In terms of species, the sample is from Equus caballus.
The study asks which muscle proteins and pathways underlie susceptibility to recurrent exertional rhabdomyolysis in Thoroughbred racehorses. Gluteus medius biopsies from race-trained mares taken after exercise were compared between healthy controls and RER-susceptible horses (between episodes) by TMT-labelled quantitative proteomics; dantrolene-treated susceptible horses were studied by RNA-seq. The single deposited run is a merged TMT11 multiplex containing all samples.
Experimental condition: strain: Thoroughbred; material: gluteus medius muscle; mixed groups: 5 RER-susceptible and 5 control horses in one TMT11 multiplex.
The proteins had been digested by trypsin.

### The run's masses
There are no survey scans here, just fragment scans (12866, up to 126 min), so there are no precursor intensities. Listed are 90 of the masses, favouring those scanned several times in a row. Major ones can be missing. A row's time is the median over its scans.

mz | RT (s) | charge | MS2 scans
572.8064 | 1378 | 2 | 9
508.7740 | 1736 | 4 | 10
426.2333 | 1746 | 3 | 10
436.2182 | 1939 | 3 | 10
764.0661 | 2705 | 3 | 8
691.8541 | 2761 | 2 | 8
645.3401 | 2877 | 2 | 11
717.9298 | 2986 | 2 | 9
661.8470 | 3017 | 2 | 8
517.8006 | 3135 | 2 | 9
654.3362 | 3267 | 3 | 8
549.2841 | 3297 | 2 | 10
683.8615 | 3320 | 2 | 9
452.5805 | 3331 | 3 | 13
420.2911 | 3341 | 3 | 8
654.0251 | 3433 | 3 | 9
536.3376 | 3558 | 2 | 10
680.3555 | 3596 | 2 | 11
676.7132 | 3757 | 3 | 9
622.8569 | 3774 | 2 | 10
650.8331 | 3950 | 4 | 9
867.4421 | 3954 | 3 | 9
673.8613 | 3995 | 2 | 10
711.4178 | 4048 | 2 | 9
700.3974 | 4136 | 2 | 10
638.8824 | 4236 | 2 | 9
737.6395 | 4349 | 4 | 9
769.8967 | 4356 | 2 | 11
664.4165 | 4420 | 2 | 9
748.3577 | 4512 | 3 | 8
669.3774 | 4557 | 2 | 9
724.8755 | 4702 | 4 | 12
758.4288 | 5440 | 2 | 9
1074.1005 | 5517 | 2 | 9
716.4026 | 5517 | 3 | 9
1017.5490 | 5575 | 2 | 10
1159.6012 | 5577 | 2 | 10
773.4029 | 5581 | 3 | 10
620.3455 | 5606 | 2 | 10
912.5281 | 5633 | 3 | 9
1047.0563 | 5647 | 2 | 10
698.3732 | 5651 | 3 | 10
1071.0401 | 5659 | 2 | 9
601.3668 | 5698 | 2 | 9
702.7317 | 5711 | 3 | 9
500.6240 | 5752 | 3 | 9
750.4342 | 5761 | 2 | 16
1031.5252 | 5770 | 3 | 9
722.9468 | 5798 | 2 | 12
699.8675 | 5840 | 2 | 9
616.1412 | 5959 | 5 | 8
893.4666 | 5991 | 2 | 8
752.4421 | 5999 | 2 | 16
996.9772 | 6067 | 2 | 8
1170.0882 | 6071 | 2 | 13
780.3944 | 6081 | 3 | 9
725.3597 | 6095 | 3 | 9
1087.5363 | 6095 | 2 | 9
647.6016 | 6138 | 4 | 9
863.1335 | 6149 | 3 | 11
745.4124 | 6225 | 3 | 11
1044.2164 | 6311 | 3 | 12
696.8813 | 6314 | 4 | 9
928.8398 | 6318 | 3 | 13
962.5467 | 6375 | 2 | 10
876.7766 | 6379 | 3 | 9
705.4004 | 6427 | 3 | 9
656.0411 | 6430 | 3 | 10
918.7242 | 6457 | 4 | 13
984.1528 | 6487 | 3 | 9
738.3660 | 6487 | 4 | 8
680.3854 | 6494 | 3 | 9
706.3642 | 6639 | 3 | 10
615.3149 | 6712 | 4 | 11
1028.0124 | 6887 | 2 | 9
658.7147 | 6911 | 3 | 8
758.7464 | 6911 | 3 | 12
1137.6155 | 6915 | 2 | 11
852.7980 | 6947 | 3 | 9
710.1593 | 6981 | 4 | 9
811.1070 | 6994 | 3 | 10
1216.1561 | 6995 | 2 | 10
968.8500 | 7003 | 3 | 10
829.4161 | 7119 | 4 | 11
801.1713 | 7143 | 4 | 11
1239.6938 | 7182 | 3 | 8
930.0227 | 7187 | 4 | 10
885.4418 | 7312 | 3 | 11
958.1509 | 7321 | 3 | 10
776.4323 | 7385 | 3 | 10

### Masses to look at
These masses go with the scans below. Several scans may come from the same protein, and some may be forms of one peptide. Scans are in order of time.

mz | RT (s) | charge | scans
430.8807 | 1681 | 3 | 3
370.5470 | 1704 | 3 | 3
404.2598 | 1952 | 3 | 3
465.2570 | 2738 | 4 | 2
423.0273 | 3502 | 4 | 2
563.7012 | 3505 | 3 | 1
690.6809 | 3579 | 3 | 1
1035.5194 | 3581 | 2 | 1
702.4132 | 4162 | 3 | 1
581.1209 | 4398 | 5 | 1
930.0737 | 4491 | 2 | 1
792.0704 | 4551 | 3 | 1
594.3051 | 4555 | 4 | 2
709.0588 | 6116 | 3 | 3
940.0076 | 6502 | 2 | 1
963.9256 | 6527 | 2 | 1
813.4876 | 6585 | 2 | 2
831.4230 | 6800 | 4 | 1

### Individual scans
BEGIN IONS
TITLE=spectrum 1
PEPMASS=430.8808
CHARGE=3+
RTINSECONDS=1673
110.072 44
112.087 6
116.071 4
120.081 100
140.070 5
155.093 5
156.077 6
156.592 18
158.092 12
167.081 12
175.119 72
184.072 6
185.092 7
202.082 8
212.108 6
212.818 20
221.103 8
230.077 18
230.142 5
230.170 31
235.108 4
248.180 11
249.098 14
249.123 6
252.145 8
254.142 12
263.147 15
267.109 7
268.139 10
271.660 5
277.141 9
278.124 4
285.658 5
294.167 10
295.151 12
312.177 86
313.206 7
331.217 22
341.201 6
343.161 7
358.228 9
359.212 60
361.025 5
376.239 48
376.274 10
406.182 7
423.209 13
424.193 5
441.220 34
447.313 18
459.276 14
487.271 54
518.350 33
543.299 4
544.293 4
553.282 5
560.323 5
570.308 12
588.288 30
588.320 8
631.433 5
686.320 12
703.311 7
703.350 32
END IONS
Rank 1: [TMT6plex]-EQTDFEHR [secure]
Identified fragments:
H immonium 110.072
R-NH3 immonium 112.087
F immonium 120.081
y2++ 156.592
y1-NH3 158.092
y1 175.119
y3-H2O++ 212.108
intact tag 230.170
y5+++ 235.108
int EH-H2O 249.098
int EH 267.109
y2-H2O 294.167
y2-NH3 295.151
y2 312.177
a1 331.217
b1 359.212
y3-H2O 423.209
y3-NH3 424.193
y3 441.220
a2 459.276
b2 487.271
a3 560.323
b3-H2O 570.308
y4 588.288
b3 588.320
b4-NH3 686.320
y5 703.311
b4 703.350

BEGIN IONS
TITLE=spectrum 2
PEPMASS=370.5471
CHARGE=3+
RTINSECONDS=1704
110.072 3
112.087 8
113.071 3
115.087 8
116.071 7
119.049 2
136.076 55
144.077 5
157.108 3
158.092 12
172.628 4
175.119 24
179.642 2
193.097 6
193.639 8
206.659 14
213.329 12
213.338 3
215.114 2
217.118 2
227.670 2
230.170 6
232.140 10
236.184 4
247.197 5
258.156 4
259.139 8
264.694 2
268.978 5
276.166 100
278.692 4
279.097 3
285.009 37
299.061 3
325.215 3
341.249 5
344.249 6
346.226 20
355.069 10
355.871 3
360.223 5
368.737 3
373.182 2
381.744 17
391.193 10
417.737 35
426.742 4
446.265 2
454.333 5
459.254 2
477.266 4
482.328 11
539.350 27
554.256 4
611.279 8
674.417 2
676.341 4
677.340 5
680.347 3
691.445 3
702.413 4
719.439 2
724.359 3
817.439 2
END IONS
Rank 1: [TMT6plex]-RLGYDTR [secure]
Identified fragments:
R-NH3 immonium 112.087
Y immonium 136.076
y1-H2O 157.108
y1-NH3 158.092
y1 175.119
b1++ 193.639
intact tag 230.170
y2-H2O 258.156
y2-NH3 259.139
y2 276.166
b3++ 278.692
int YD 279.097
b4++ 360.223
y3-H2O 373.182
y3 391.193
b5++ 417.737
b6-H2O++ 459.254
b2-NH3 482.328
b3-NH3 539.350
y4 554.256
y5 611.279
a4 691.445
b4-NH3 702.413
b4 719.439
y6 724.359
b5-NH3 817.439

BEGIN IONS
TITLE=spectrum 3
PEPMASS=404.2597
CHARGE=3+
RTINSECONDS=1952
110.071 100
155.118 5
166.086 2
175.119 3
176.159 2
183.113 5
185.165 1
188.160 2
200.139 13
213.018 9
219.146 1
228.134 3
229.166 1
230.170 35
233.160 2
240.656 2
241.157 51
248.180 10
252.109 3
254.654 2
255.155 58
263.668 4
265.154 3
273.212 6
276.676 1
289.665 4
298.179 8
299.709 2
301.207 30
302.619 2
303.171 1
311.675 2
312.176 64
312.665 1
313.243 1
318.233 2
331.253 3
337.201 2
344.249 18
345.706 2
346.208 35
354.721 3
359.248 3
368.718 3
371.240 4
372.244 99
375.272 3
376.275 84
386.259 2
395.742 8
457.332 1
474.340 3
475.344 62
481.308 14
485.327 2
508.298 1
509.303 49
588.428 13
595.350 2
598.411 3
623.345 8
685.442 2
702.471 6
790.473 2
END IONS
Rank 1: [TMT6plex]-AAHNLVK[TMT6plex] [secure]
Identified fragments:
H immonium 110.071
int NL-CO 200.139
int NL 228.134
intact tag 230.170
int HN 252.109
b3++ 255.155
a1 273.212
b1 301.207
b4-H2O++ 303.171
b4++ 312.176
a2 344.249
y1-NH3 359.248
b5++ 368.718
b2 372.244
y1 376.275
y2-H2O 457.332
y2 475.344
a3 481.308
b3 509.303
y3 588.428
a4 595.350
b4 623.345
y4-NH3 685.442
y4 702.471

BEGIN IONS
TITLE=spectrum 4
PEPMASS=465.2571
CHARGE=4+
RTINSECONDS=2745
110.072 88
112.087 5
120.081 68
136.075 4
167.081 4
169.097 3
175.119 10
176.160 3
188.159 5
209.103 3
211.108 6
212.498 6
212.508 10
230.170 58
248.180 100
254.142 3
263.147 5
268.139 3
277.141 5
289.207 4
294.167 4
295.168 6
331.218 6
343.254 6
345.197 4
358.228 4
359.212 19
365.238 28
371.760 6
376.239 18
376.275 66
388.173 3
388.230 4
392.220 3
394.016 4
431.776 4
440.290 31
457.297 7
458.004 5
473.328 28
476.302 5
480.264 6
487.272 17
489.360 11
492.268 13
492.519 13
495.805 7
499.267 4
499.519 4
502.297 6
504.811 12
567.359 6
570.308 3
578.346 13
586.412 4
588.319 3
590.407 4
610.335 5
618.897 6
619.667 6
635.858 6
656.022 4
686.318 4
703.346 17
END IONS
Relative to scan 1, the neutral mass is about 567.38 Da heavier. Shared peaks include that scan's b1, b2, b3 and b4. Moved by the same mass, divided by the ion's charge: that scan's y2++ to 440.290 (y5++ here).
Rank 1: [TMT6plex]-EQTDFEHRIPK[TMT6plex] [secure]
Identified fragments:
H immonium 110.072
R-NH3 immonium 112.087
F immonium 120.081
intact tag 230.170
int HR 294.167
a1 331.218
b1 359.212
y4++ 371.760
y1 376.275
y5-NH3++ 431.776
y5++ 440.290
y2 473.328
b2 487.272
y6-H2O++ 495.805
y6++ 504.811
b3-H2O 570.308
y7++ 578.346
y3 586.412
b3 588.319
y8++ 635.858
b4-NH3 686.318
b4 703.346

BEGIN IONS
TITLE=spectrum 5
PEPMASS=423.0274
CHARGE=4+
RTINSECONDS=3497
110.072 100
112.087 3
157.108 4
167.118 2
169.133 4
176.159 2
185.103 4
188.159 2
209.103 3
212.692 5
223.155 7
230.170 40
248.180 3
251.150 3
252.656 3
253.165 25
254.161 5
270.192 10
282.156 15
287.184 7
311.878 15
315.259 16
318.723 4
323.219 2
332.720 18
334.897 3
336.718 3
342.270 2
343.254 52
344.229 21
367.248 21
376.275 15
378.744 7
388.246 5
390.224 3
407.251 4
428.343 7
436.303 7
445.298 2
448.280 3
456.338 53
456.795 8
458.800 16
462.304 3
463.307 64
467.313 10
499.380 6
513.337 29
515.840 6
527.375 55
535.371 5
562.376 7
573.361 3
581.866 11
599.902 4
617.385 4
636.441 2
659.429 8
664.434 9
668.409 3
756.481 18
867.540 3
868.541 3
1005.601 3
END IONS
Rank 1: [TMT6plex]-LLAHIRPPVSK[TMT6plex] [secure]
Identified fragments:
H immonium 110.072
R-NH3 immonium 112.087
int AH 209.103
y2-H2O++ 223.155
intact tag 230.170
int HI 251.150
int RP 254.161
int IR 270.192
b6+++ 311.878
a1 315.259
b4++ 332.720
b1 343.254
b7+++ 344.229
int IRP 367.248
y1 376.275
y5++ 378.744
y8+++ 388.246
int HIR 407.251
a2 428.343
y2-H2O 445.298
y6-NH3++ 448.280
b2 456.338
y6++ 456.795
b6-NH3++ 458.800
y2 463.307
b6++ 467.313
a3 499.380
y7++ 513.337
b7++ 515.840
b3 527.375
y3 562.376
y8++ 581.866
y9++ 617.385
a4 636.441
y4 659.429
b4 664.434
y5 756.481

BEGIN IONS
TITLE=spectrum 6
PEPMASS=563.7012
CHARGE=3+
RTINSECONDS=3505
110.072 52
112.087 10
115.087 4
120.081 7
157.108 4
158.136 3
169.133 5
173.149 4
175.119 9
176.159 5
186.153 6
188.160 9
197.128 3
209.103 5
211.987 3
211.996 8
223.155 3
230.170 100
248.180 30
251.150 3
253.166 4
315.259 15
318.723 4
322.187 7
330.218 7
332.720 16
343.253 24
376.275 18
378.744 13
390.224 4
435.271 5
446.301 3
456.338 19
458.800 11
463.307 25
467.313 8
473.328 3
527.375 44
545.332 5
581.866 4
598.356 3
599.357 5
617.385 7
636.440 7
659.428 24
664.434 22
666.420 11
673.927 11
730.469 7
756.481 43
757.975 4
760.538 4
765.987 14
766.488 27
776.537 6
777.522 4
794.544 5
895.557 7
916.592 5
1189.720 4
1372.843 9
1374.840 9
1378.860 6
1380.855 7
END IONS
Same neutral mass as scan 5, in a different charge state and at about the same time. The peaks in common include that scan's b6++, y1, y2, y4, y5, y5++, y8++ and y9++.
Rank 1: [TMT6plex]-LLAHIRPPVSK[TMT6plex] [secure]
Identified fragments:
H immonium 110.072
R-NH3 immonium 112.087
int PV-CO 169.133
int PV 197.128
int AH 209.103
y2-H2O++ 223.155
intact tag 230.170
int HI 251.150
a1 315.259
int LAH 322.187
y4++ 330.218
b4++ 332.720
b1 343.253
y1 376.275
y5++ 378.744
int LAHI 435.271
b2 456.338
b6-NH3++ 458.800
y2 463.307
b6++ 467.313
b3 527.375
y8++ 581.866
y9++ 617.385
a4 636.440
y4 659.428
b4 664.434
y10++ 673.927
y5 756.481
b5 777.522
y6-NH3 895.557
b6-NH3 916.592

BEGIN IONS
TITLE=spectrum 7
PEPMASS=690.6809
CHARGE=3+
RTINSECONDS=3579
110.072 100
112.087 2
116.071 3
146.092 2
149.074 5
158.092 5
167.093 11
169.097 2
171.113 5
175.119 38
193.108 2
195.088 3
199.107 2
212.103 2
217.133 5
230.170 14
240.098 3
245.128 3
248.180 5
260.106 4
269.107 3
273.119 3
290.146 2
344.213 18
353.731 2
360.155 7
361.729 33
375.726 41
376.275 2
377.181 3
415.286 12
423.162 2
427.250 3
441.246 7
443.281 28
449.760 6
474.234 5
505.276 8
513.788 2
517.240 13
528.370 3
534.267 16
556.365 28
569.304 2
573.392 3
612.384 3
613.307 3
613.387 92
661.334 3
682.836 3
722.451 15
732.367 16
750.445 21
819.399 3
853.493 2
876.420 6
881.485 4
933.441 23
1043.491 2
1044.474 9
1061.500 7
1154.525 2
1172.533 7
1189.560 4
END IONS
Rank 1: [TMT6plex]-NVLGHMQQGGSPTPFDR [secure]
Identified fragments:
H immonium 110.072
R-NH3 immonium 112.087
y1-NH3 158.092
int GH-CO 167.093
int LG 171.113
y1 175.119
int GH 195.088
int PT 199.107
int PF-CO 217.133
intact tag 230.170
int PF 245.128
int MQ 260.106
int HM 269.107
y2-NH3 273.119
y2 290.146
b1 344.213
int PFD 360.155
b5++ 375.726
a2 415.286
b6++ 441.246
b2 443.281
b7++ 505.276
y4-NH3 517.240
a3 528.370
y4 534.267
b3 556.365
b8++ 569.304
b4 613.387
b11-NH3++ 661.334
a5 722.451
y6 732.367
b5 750.445
y7 819.399
a6 853.493
y8 876.420
b6 881.485
y9 933.441
y10-H2O 1043.491
y10-NH3 1044.474
y10 1061.500
y11-NH3 1172.533
y11 1189.560

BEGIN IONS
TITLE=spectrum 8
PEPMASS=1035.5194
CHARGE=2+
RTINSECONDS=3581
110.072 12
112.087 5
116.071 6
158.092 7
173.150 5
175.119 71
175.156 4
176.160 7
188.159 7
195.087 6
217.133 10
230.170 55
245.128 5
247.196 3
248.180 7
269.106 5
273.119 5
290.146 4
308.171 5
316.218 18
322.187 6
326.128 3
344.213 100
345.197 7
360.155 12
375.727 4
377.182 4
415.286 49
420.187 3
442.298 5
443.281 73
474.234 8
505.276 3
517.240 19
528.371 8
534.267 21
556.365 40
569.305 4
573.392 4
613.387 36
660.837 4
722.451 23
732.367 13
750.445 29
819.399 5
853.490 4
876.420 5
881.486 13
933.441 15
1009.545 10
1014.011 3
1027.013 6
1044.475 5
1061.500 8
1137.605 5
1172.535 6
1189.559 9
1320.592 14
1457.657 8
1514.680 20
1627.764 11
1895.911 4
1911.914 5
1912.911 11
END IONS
Same neutral mass as scan 7, in a different charge state and at about the same time. Recurring here: scan 7's y2, y4, y6, y7, y8, y9, y10 and y11.
Rank 1: [TMT6plex]-NVLGHMQQGGSPTPFDR [secure]
Identified fragments:
H immonium 110.072
R-NH3 immonium 112.087
y1-NH3 158.092
y1 175.119
int GH 195.087
int PF-CO 217.133
intact tag 230.170
int PF 245.128
int HM 269.106
y2-NH3 273.119
y2 290.146
int LGH 308.171
a1 316.218
int GHM 326.128
b1 344.213
int PFD 360.155
a2 415.286
y3-NH3 420.187
b2 443.281
y4-NH3 517.240
a3 528.371
y4 534.267
b3 556.365
b8++ 569.305
b4 613.387
b11-H2O++ 660.837
a5 722.451
y6 732.367
b5 750.445
y7 819.399
a6 853.490
y8 876.420
b6 881.486
y9 933.441
b7 1009.545
precursor-NH3++ 1027.013
y10-NH3 1044.475
y10 1061.500
b8 1137.605
y11-NH3 1172.535
y11 1189.559
y12 1320.592
y13 1457.657
y14 1514.680
y15 1627.764
b16 1895.911

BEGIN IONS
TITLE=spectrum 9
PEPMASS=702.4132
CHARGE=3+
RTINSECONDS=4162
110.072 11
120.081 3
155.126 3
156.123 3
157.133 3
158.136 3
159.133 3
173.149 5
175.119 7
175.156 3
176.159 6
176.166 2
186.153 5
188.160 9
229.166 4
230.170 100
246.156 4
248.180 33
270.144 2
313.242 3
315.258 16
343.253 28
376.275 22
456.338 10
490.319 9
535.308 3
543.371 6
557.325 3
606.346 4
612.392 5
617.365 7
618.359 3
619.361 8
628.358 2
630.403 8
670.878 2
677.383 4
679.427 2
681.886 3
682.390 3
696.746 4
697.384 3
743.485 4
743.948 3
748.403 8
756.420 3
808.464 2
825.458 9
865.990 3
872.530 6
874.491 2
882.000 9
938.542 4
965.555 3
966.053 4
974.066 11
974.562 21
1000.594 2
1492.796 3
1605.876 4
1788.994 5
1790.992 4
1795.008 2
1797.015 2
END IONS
Rank 1: [TMT6plex]-IISSIEQK[TMT6plex]EENK[TMT6plex] [secure]
Identified fragments:
intact tag 230.170
a1 315.258
b1 343.253
y1 376.275
b2 456.338
y2 490.319
b3 543.371
b4-H2O 612.392
y6++ 617.365
y3 619.361
b4 630.403
b8++ 679.427
y7++ 681.886
y7++ 13C 682.390
precursor-NH3+++ 696.746
b5 743.485
b9++ 743.948
y4 748.403
b10++ 808.464
y10++ 825.458
b6 872.530
y11++ 882.000
b7 1000.594

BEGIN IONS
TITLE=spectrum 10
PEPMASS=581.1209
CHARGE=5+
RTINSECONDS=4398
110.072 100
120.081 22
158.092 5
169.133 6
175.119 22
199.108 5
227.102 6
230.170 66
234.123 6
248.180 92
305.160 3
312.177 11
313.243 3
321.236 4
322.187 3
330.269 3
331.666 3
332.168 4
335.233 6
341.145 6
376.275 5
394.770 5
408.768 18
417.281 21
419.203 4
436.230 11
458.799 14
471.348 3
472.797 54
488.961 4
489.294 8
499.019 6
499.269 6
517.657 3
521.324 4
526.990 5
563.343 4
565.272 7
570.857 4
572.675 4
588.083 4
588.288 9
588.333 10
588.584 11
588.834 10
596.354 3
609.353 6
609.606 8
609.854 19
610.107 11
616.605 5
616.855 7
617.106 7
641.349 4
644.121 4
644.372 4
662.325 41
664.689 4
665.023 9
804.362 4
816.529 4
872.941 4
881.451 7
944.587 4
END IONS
Relative to scan 1, the neutral mass is about 1610.95 Da heavier. Shared peaks include that scan's y1, y2 and y4.
Rank 1: [TMT6plex]-RALVFQPVTELK[TMT6plex]EQTDFEHR [probable]
Identified fragments:
H immonium 110.072
F immonium 120.081
y1-NH3 158.092
y1 175.119
intact tag 230.170
y2 312.177
b4++ 335.233
b5++ 408.768
b6++ 472.797
b7++ 521.324
b8++ 570.857
y4 588.288
y6 804.362
b5 816.529
y12-NH3++ 872.941
y12++ 881.451
b6 944.587

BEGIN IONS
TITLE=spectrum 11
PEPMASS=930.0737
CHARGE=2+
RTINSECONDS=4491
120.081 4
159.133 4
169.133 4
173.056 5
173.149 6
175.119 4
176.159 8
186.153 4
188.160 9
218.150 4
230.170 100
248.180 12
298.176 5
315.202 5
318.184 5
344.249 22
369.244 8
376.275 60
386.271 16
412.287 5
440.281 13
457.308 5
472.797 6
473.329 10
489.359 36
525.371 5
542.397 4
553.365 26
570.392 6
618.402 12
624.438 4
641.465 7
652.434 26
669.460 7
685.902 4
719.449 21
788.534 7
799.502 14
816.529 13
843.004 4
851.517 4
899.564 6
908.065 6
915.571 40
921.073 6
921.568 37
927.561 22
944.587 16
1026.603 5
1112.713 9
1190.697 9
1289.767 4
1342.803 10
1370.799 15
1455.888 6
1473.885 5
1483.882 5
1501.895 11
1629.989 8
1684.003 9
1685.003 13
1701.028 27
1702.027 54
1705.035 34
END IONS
Compared with scan 10, this peptide measures about 1042.44 Da lighter. The peaks in common include scan 10's b5, b6 and b6++.
Rank 1: [TMT6plex]-RALVFQPVTELK[TMT6plex] [secure]
Identified fragments:
F immonium 120.081
intact tag 230.170
int PVT 298.176
y1 376.275
b1 386.271
b2-NH3 440.281
b2 457.308
b6++ 472.797
y2 489.359
a3 542.397
b3-NH3 553.365
b3 570.392
y3 618.402
a4 641.465
b4-NH3 652.434
b4 669.460
b10++ 685.902
y4 719.449
a5 788.534
b5-NH3 799.502
b5 816.529
y6 915.571
precursor-H2O++ 921.073
precursor-NH3++ 921.568
b6-NH3 927.561
b6 944.587
y7-NH3 1026.603
y8 1190.697
y9 1289.767
a10 1342.803
b10 1370.799
y11-H2O 1455.888
y11 1473.885
b11 1483.882

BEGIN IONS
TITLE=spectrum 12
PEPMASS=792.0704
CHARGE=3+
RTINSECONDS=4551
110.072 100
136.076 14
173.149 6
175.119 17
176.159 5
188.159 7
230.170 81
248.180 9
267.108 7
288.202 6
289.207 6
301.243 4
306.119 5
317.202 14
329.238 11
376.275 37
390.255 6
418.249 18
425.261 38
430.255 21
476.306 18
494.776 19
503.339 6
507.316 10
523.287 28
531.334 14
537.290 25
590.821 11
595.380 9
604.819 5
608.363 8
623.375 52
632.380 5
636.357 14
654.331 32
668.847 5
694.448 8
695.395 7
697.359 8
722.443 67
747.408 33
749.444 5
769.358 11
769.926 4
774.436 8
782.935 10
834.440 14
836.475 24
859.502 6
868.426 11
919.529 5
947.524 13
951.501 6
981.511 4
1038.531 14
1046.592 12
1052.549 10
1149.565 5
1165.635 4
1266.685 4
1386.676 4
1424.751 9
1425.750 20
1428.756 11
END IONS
Rank 1: [TMT6plex]-VFFVHEGYQGLVDGGDHIR [secure]
Identified fragments:
H immonium 110.072
Y immonium 136.076
y1 175.119
intact tag 230.170
int HE 267.108
y2 288.202
a1 301.243
b1 329.238
y3 425.261
b5++ 430.255
b2 476.306
b6++ 494.776
b7++ 523.287
a3 595.380
b8++ 604.819
b3 623.375
y6 654.331
b9++ 668.847
a4 694.448
b10++ 697.359
b4 722.443
y7 769.358
b5 859.502
y8 868.426
y9 981.511
y10 1038.531
y11-NH3 1149.565
y13 1386.676

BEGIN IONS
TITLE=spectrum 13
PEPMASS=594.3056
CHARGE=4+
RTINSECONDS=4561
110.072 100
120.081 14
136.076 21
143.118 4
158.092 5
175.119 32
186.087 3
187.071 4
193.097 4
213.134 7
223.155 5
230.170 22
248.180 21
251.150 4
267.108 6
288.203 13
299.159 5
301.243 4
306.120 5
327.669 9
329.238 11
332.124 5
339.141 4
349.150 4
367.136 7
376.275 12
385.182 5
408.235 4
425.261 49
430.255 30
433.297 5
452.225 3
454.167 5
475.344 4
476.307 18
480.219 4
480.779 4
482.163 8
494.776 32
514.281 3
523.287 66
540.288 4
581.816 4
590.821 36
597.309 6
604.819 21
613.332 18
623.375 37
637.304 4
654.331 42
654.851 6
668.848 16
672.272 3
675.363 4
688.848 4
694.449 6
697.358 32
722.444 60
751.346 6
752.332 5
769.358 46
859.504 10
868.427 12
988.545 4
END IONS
The same neutral mass as scan 12, at another charge and at about the same time. Shared peaks include that scan's b9++, b10++, y1, y2, y3, y6, y7 and y8.
Rank 1: [TMT6plex]-VFFVHEGYQGLVDGGDHIR [secure]
Identified fragments:
H immonium 110.072
F immonium 120.081
Y immonium 136.076
y1-NH3 158.092
y1 175.119
int QG 186.087
int EG 187.071
y3++ 213.134
int HI-CO 223.155
intact tag 230.170
int HI 251.150
int HE 267.108
y2 288.203
y5++ 299.159
a1 301.243
y6++ 327.669
b1 329.238
int GYQ 349.150
int GGDH 367.136
y7++ 385.182
y3-NH3 408.235
y3 425.261
b5++ 430.255
b2 476.307
b6++ 494.776
b7-H2O++ 514.281
b7++ 523.287
y4 540.288
y5 597.309
b8++ 604.819
b3 623.375
y6-NH3 637.304
y6 654.331
b9++ 668.848
b10-NH3++ 688.848
a4 694.449
b10++ 697.358
b4 722.444
y7-H2O 751.346
y7-NH3 752.332
y7 769.358
b5 859.504
y8 868.427
b6 988.545

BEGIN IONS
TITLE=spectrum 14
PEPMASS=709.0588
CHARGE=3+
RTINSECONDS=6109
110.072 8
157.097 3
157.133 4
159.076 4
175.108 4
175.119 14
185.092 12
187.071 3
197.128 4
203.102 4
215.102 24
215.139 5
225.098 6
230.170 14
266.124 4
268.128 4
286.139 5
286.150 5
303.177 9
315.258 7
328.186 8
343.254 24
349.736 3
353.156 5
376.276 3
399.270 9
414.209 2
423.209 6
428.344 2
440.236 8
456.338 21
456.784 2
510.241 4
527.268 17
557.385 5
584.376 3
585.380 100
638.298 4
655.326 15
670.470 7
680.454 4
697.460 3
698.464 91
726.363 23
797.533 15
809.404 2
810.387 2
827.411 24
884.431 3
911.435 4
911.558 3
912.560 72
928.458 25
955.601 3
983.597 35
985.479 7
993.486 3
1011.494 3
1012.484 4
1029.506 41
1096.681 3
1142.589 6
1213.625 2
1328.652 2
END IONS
Rank 1: [TMT6plex]-IIEIVDAITTTAQSHQR [secure]
Identified fragments:
H immonium 110.072
int DA-CO 159.076
int TT-CO 175.108
y1 175.119
int TT-H2O 185.092
int DA 187.071
int IT-H2O 197.128
int TT 203.102
int VD 215.102
int IT 215.139
int SH 225.098
intact tag 230.170
int HQ 266.124
int VDA 286.139
y2-NH3 286.150
y2 303.177
a1 315.258
int IVD 328.186
b1 343.254
int QSH 353.156
y7++ 414.209
y3-NH3 423.209
a2 428.344
y3 440.236
b2 456.338
y4-NH3 510.241
y4 527.268
a3 557.385
b3 585.380
y5-NH3 638.298
y5 655.326
a4 670.470
b4-H2O 680.454
b4 698.464
y6 726.363
b5 797.533
y7-H2O 809.404
y7-NH3 810.387
y7 827.411
y8-NH3 911.435
b6 912.560
y8 928.458
a7 955.601
b7 983.597
y9-H2O 1011.494
y9-NH3 1012.484
y9 1029.506
b8 1096.681
y10 1142.589
y11 1213.625
y12 1328.652

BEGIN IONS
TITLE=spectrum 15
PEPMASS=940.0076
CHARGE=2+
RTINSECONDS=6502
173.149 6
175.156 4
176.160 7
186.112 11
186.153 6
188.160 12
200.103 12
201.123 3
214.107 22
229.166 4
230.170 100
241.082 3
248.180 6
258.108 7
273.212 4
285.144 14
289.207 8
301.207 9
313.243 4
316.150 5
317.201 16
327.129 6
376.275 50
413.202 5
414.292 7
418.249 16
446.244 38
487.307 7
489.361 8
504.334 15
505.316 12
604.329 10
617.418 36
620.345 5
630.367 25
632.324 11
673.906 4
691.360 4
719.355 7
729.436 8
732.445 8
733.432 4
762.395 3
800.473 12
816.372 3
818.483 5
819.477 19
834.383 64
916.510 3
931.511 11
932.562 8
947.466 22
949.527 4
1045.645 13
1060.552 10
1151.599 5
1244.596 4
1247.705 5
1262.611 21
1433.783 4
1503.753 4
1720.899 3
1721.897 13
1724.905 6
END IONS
Rank 1: [TMT6plex]-SEWSDLLSDLQK[TMT6plex] [secure]
Identified fragments:
int LS 201.123
intact tag 230.170
a1 289.207
int SDL 316.150
b1 317.201
y1 376.275
a2 418.249
b2 446.244
y2-NH3 487.307
y2 504.334
a3 604.329
y3 617.418
b3 632.324
a4 691.360
b4 719.355
y4 732.445
b5-H2O 816.372
y5 819.477
b5 834.383
y6 932.562
b6 947.466
y7 1045.645
b7 1060.552
b9-H2O 1244.596
y9 1247.705
b9 1262.611
y10 1433.783
b11 1503.753

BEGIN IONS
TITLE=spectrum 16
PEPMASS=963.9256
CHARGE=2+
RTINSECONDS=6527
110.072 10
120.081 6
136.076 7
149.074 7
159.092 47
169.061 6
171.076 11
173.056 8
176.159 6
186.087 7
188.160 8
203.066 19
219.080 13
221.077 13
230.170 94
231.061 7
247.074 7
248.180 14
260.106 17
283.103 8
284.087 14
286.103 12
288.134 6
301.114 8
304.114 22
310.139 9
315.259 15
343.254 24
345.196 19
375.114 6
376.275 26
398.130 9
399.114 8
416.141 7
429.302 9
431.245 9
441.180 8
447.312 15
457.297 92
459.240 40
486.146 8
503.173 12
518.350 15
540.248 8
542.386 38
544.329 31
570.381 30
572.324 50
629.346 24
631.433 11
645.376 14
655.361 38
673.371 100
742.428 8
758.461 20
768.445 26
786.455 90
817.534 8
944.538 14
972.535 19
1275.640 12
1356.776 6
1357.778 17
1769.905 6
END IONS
Rank 1: [TMT6plex]-DNLTLWTSDMQGDDS [secure]
Identified fragments:
W immonium 159.092
int GD 173.056
int QG 186.087
y2-H2O 203.066
int DM-CO 219.080
y2 221.077
intact tag 230.170
int DD 231.061
int DM 247.074
int MQ 260.106
int TSD-H2O 286.103
int WT 288.134
int QGD 301.114
int TSD 304.114
b1 345.196
y4-H2O 375.114
int QGDD 416.141
a2 431.245
b2 459.240
y5-H2O 503.173
a3 544.329
b3 572.324
a4 645.376
b4-H2O 655.361
b4 673.371
a5 758.461
b5-H2O 768.445
b5 786.455
a6 944.538
b6 972.535
b9 1275.640
Likely interfering peptide: [TMT6plex]-INIPPDMVSVLAAK[TMT6plex] (2+), giving y1 376.275, y2 447.312, b2 457.297, y3 518.350, b3 570.381, y4 631.433, y6 817.534, y11 1356.776

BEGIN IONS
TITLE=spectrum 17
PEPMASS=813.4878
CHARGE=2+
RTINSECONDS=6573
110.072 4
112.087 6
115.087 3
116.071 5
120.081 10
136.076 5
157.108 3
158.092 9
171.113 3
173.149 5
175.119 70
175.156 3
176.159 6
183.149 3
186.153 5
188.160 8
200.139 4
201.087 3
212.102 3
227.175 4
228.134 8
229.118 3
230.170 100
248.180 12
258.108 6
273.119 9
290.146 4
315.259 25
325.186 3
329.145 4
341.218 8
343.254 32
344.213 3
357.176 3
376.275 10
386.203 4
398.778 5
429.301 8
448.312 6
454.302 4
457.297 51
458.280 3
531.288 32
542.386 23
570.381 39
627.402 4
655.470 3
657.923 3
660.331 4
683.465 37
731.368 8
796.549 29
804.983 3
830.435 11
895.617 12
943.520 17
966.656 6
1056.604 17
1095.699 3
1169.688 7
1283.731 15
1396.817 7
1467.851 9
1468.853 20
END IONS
Rank 1: [TMT6plex]-LNIIIVAEGAIDR [secure]
Identified fragments:
R-NH3 immonium 112.087
y1-H2O 157.108
y1-NH3 158.092
int VA 171.113
y1 175.119
int NI-CO 200.139
int AE 201.087
int II 227.175
int NI 228.134
int ID 229.118
intact tag 230.170
int AEG 258.108
y2-NH3 273.119
y2 290.146
a1 315.259
int AEGA 329.145
int NII 341.218
b1 343.254
int VAEG 357.176
y3-NH3 386.203
a2 429.301
int NIII 454.302
b2 457.297
y5 531.288
a3 542.386
b3 570.381
a4 655.470
y6 660.331
b4 683.465
y7 731.368
b5 796.549
precursor-NH3++ 804.983
y8 830.435
b6 895.617
y9 943.520
b7 966.656
y10 1056.604
b8 1095.699
y11 1169.688
y12 1283.731

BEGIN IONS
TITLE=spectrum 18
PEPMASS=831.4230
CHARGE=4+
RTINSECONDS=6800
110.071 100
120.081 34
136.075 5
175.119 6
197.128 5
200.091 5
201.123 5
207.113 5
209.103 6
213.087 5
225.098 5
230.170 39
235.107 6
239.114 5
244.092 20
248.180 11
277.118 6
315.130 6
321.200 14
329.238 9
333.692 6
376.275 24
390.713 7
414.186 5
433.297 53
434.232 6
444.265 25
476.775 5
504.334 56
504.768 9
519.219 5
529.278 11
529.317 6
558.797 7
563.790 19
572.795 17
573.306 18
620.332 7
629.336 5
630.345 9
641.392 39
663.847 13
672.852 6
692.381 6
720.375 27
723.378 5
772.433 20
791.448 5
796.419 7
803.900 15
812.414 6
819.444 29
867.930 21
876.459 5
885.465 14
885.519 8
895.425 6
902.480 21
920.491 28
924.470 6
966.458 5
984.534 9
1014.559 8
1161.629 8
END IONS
Rank 1: [TMT6plex]-VDEFVTHSLSFDQINEAFELMHAGK[TMT6plex] [secure]
Identified fragments:
H immonium 110.071
F immonium 120.081
int VT 201.123
int SF-CO 207.113
int HA 209.103
int HS 225.098
intact tag 230.170
int SF 235.107
int TH 239.114
int DQ 244.092
int EF 277.118
int NEA 315.130
y4++ 321.200
b1 329.238
y1 376.275
y2 433.297
b2 444.265
y3 504.334
b7++ 529.278
b8-H2O++ 563.790
b8++ 572.795
b3 573.306
b9-H2O++ 620.332
b9++ 629.336
y4 641.392
b10-H2O++ 663.847
b10++ 672.852
a4 692.381
b4 720.375
y5 772.433
a5 791.448
b12++ 803.900
b5 819.444
b13++ 867.930
y6 885.519
b6-H2O 902.480
b6 920.491
b14++ 924.470
y7 1014.559
y8 1161.629

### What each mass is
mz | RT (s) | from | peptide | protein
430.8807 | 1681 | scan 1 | [TMT6plex]-EQTDFEHR | PFKM
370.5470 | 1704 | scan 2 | [TMT6plex]-RLGYDTR | PFKM
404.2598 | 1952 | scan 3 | [TMT6plex]-AAHNLVK[TMT6plex] | PFKM
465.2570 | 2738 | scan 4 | [TMT6plex]-EQTDFEHRIPK[TMT6plex] | PFKM
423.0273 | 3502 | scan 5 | [TMT6plex]-LLAHIRPPVSK[TMT6plex] | PFKM
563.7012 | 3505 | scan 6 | [TMT6plex]-LLAHIRPPVSK[TMT6plex] | PFKM
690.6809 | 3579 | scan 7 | [TMT6plex]-NVLGHMQQGGSPTPFDR | PFKM
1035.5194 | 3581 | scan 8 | [TMT6plex]-NVLGHMQQGGSPTPFDR | PFKM
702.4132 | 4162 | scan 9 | [TMT6plex]-IISSIEQK[TMT6plex]EENK[TMT6plex] | YWHAE
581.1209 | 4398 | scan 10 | [TMT6plex]-RALVFQPVTELK[TMT6plex]EQTDFEHR | PFKM
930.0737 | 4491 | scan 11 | [TMT6plex]-RALVFQPVTELK[TMT6plex] | PFKM
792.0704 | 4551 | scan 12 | [TMT6plex]-VFFVHEGYQGLVDGGDHIR | PFKM
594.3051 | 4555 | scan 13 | [TMT6plex]-VFFVHEGYQGLVDGGDHIR | PFKM
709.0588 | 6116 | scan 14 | [TMT6plex]-IIEIVDAITTTAQSHQR | PFKM
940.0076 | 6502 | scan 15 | [TMT6plex]-SEWSDLLSDLQK[TMT6plex] | PFKM
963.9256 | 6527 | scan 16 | [TMT6plex]-DNLTLWTSDMQGDDS | YWHAE
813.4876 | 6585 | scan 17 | [TMT6plex]-LNIIIVAEGAIDR | PFKM
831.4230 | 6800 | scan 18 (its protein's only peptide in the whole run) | [TMT6plex]-VDEFVTHSLSFDQINEAFELMHAGK[TMT6plex] | ADH5 (rests on one peptide)

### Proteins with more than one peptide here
- Scans 1, 2, 3, 4, 5, 6, 7, 8, 10, 11, 12, 13, 14, 15 and 17: 12 peptides of ATP-dependent 6-phosphofructokinase, muscle type (PFKM, Q867C9). These scans cover residues 48-66, 101-107, 130-141, 185-201, 257-269, 286-292, 387-397, 657-673 and 716-738 of its 780 residues.
- Scans 9 and 16: 2 peptides of 14-3-3 protein epsilon (YWHAE, A0A5F5PYF1). These scans cover residues 62-73 and 226-240 of its 240 residues.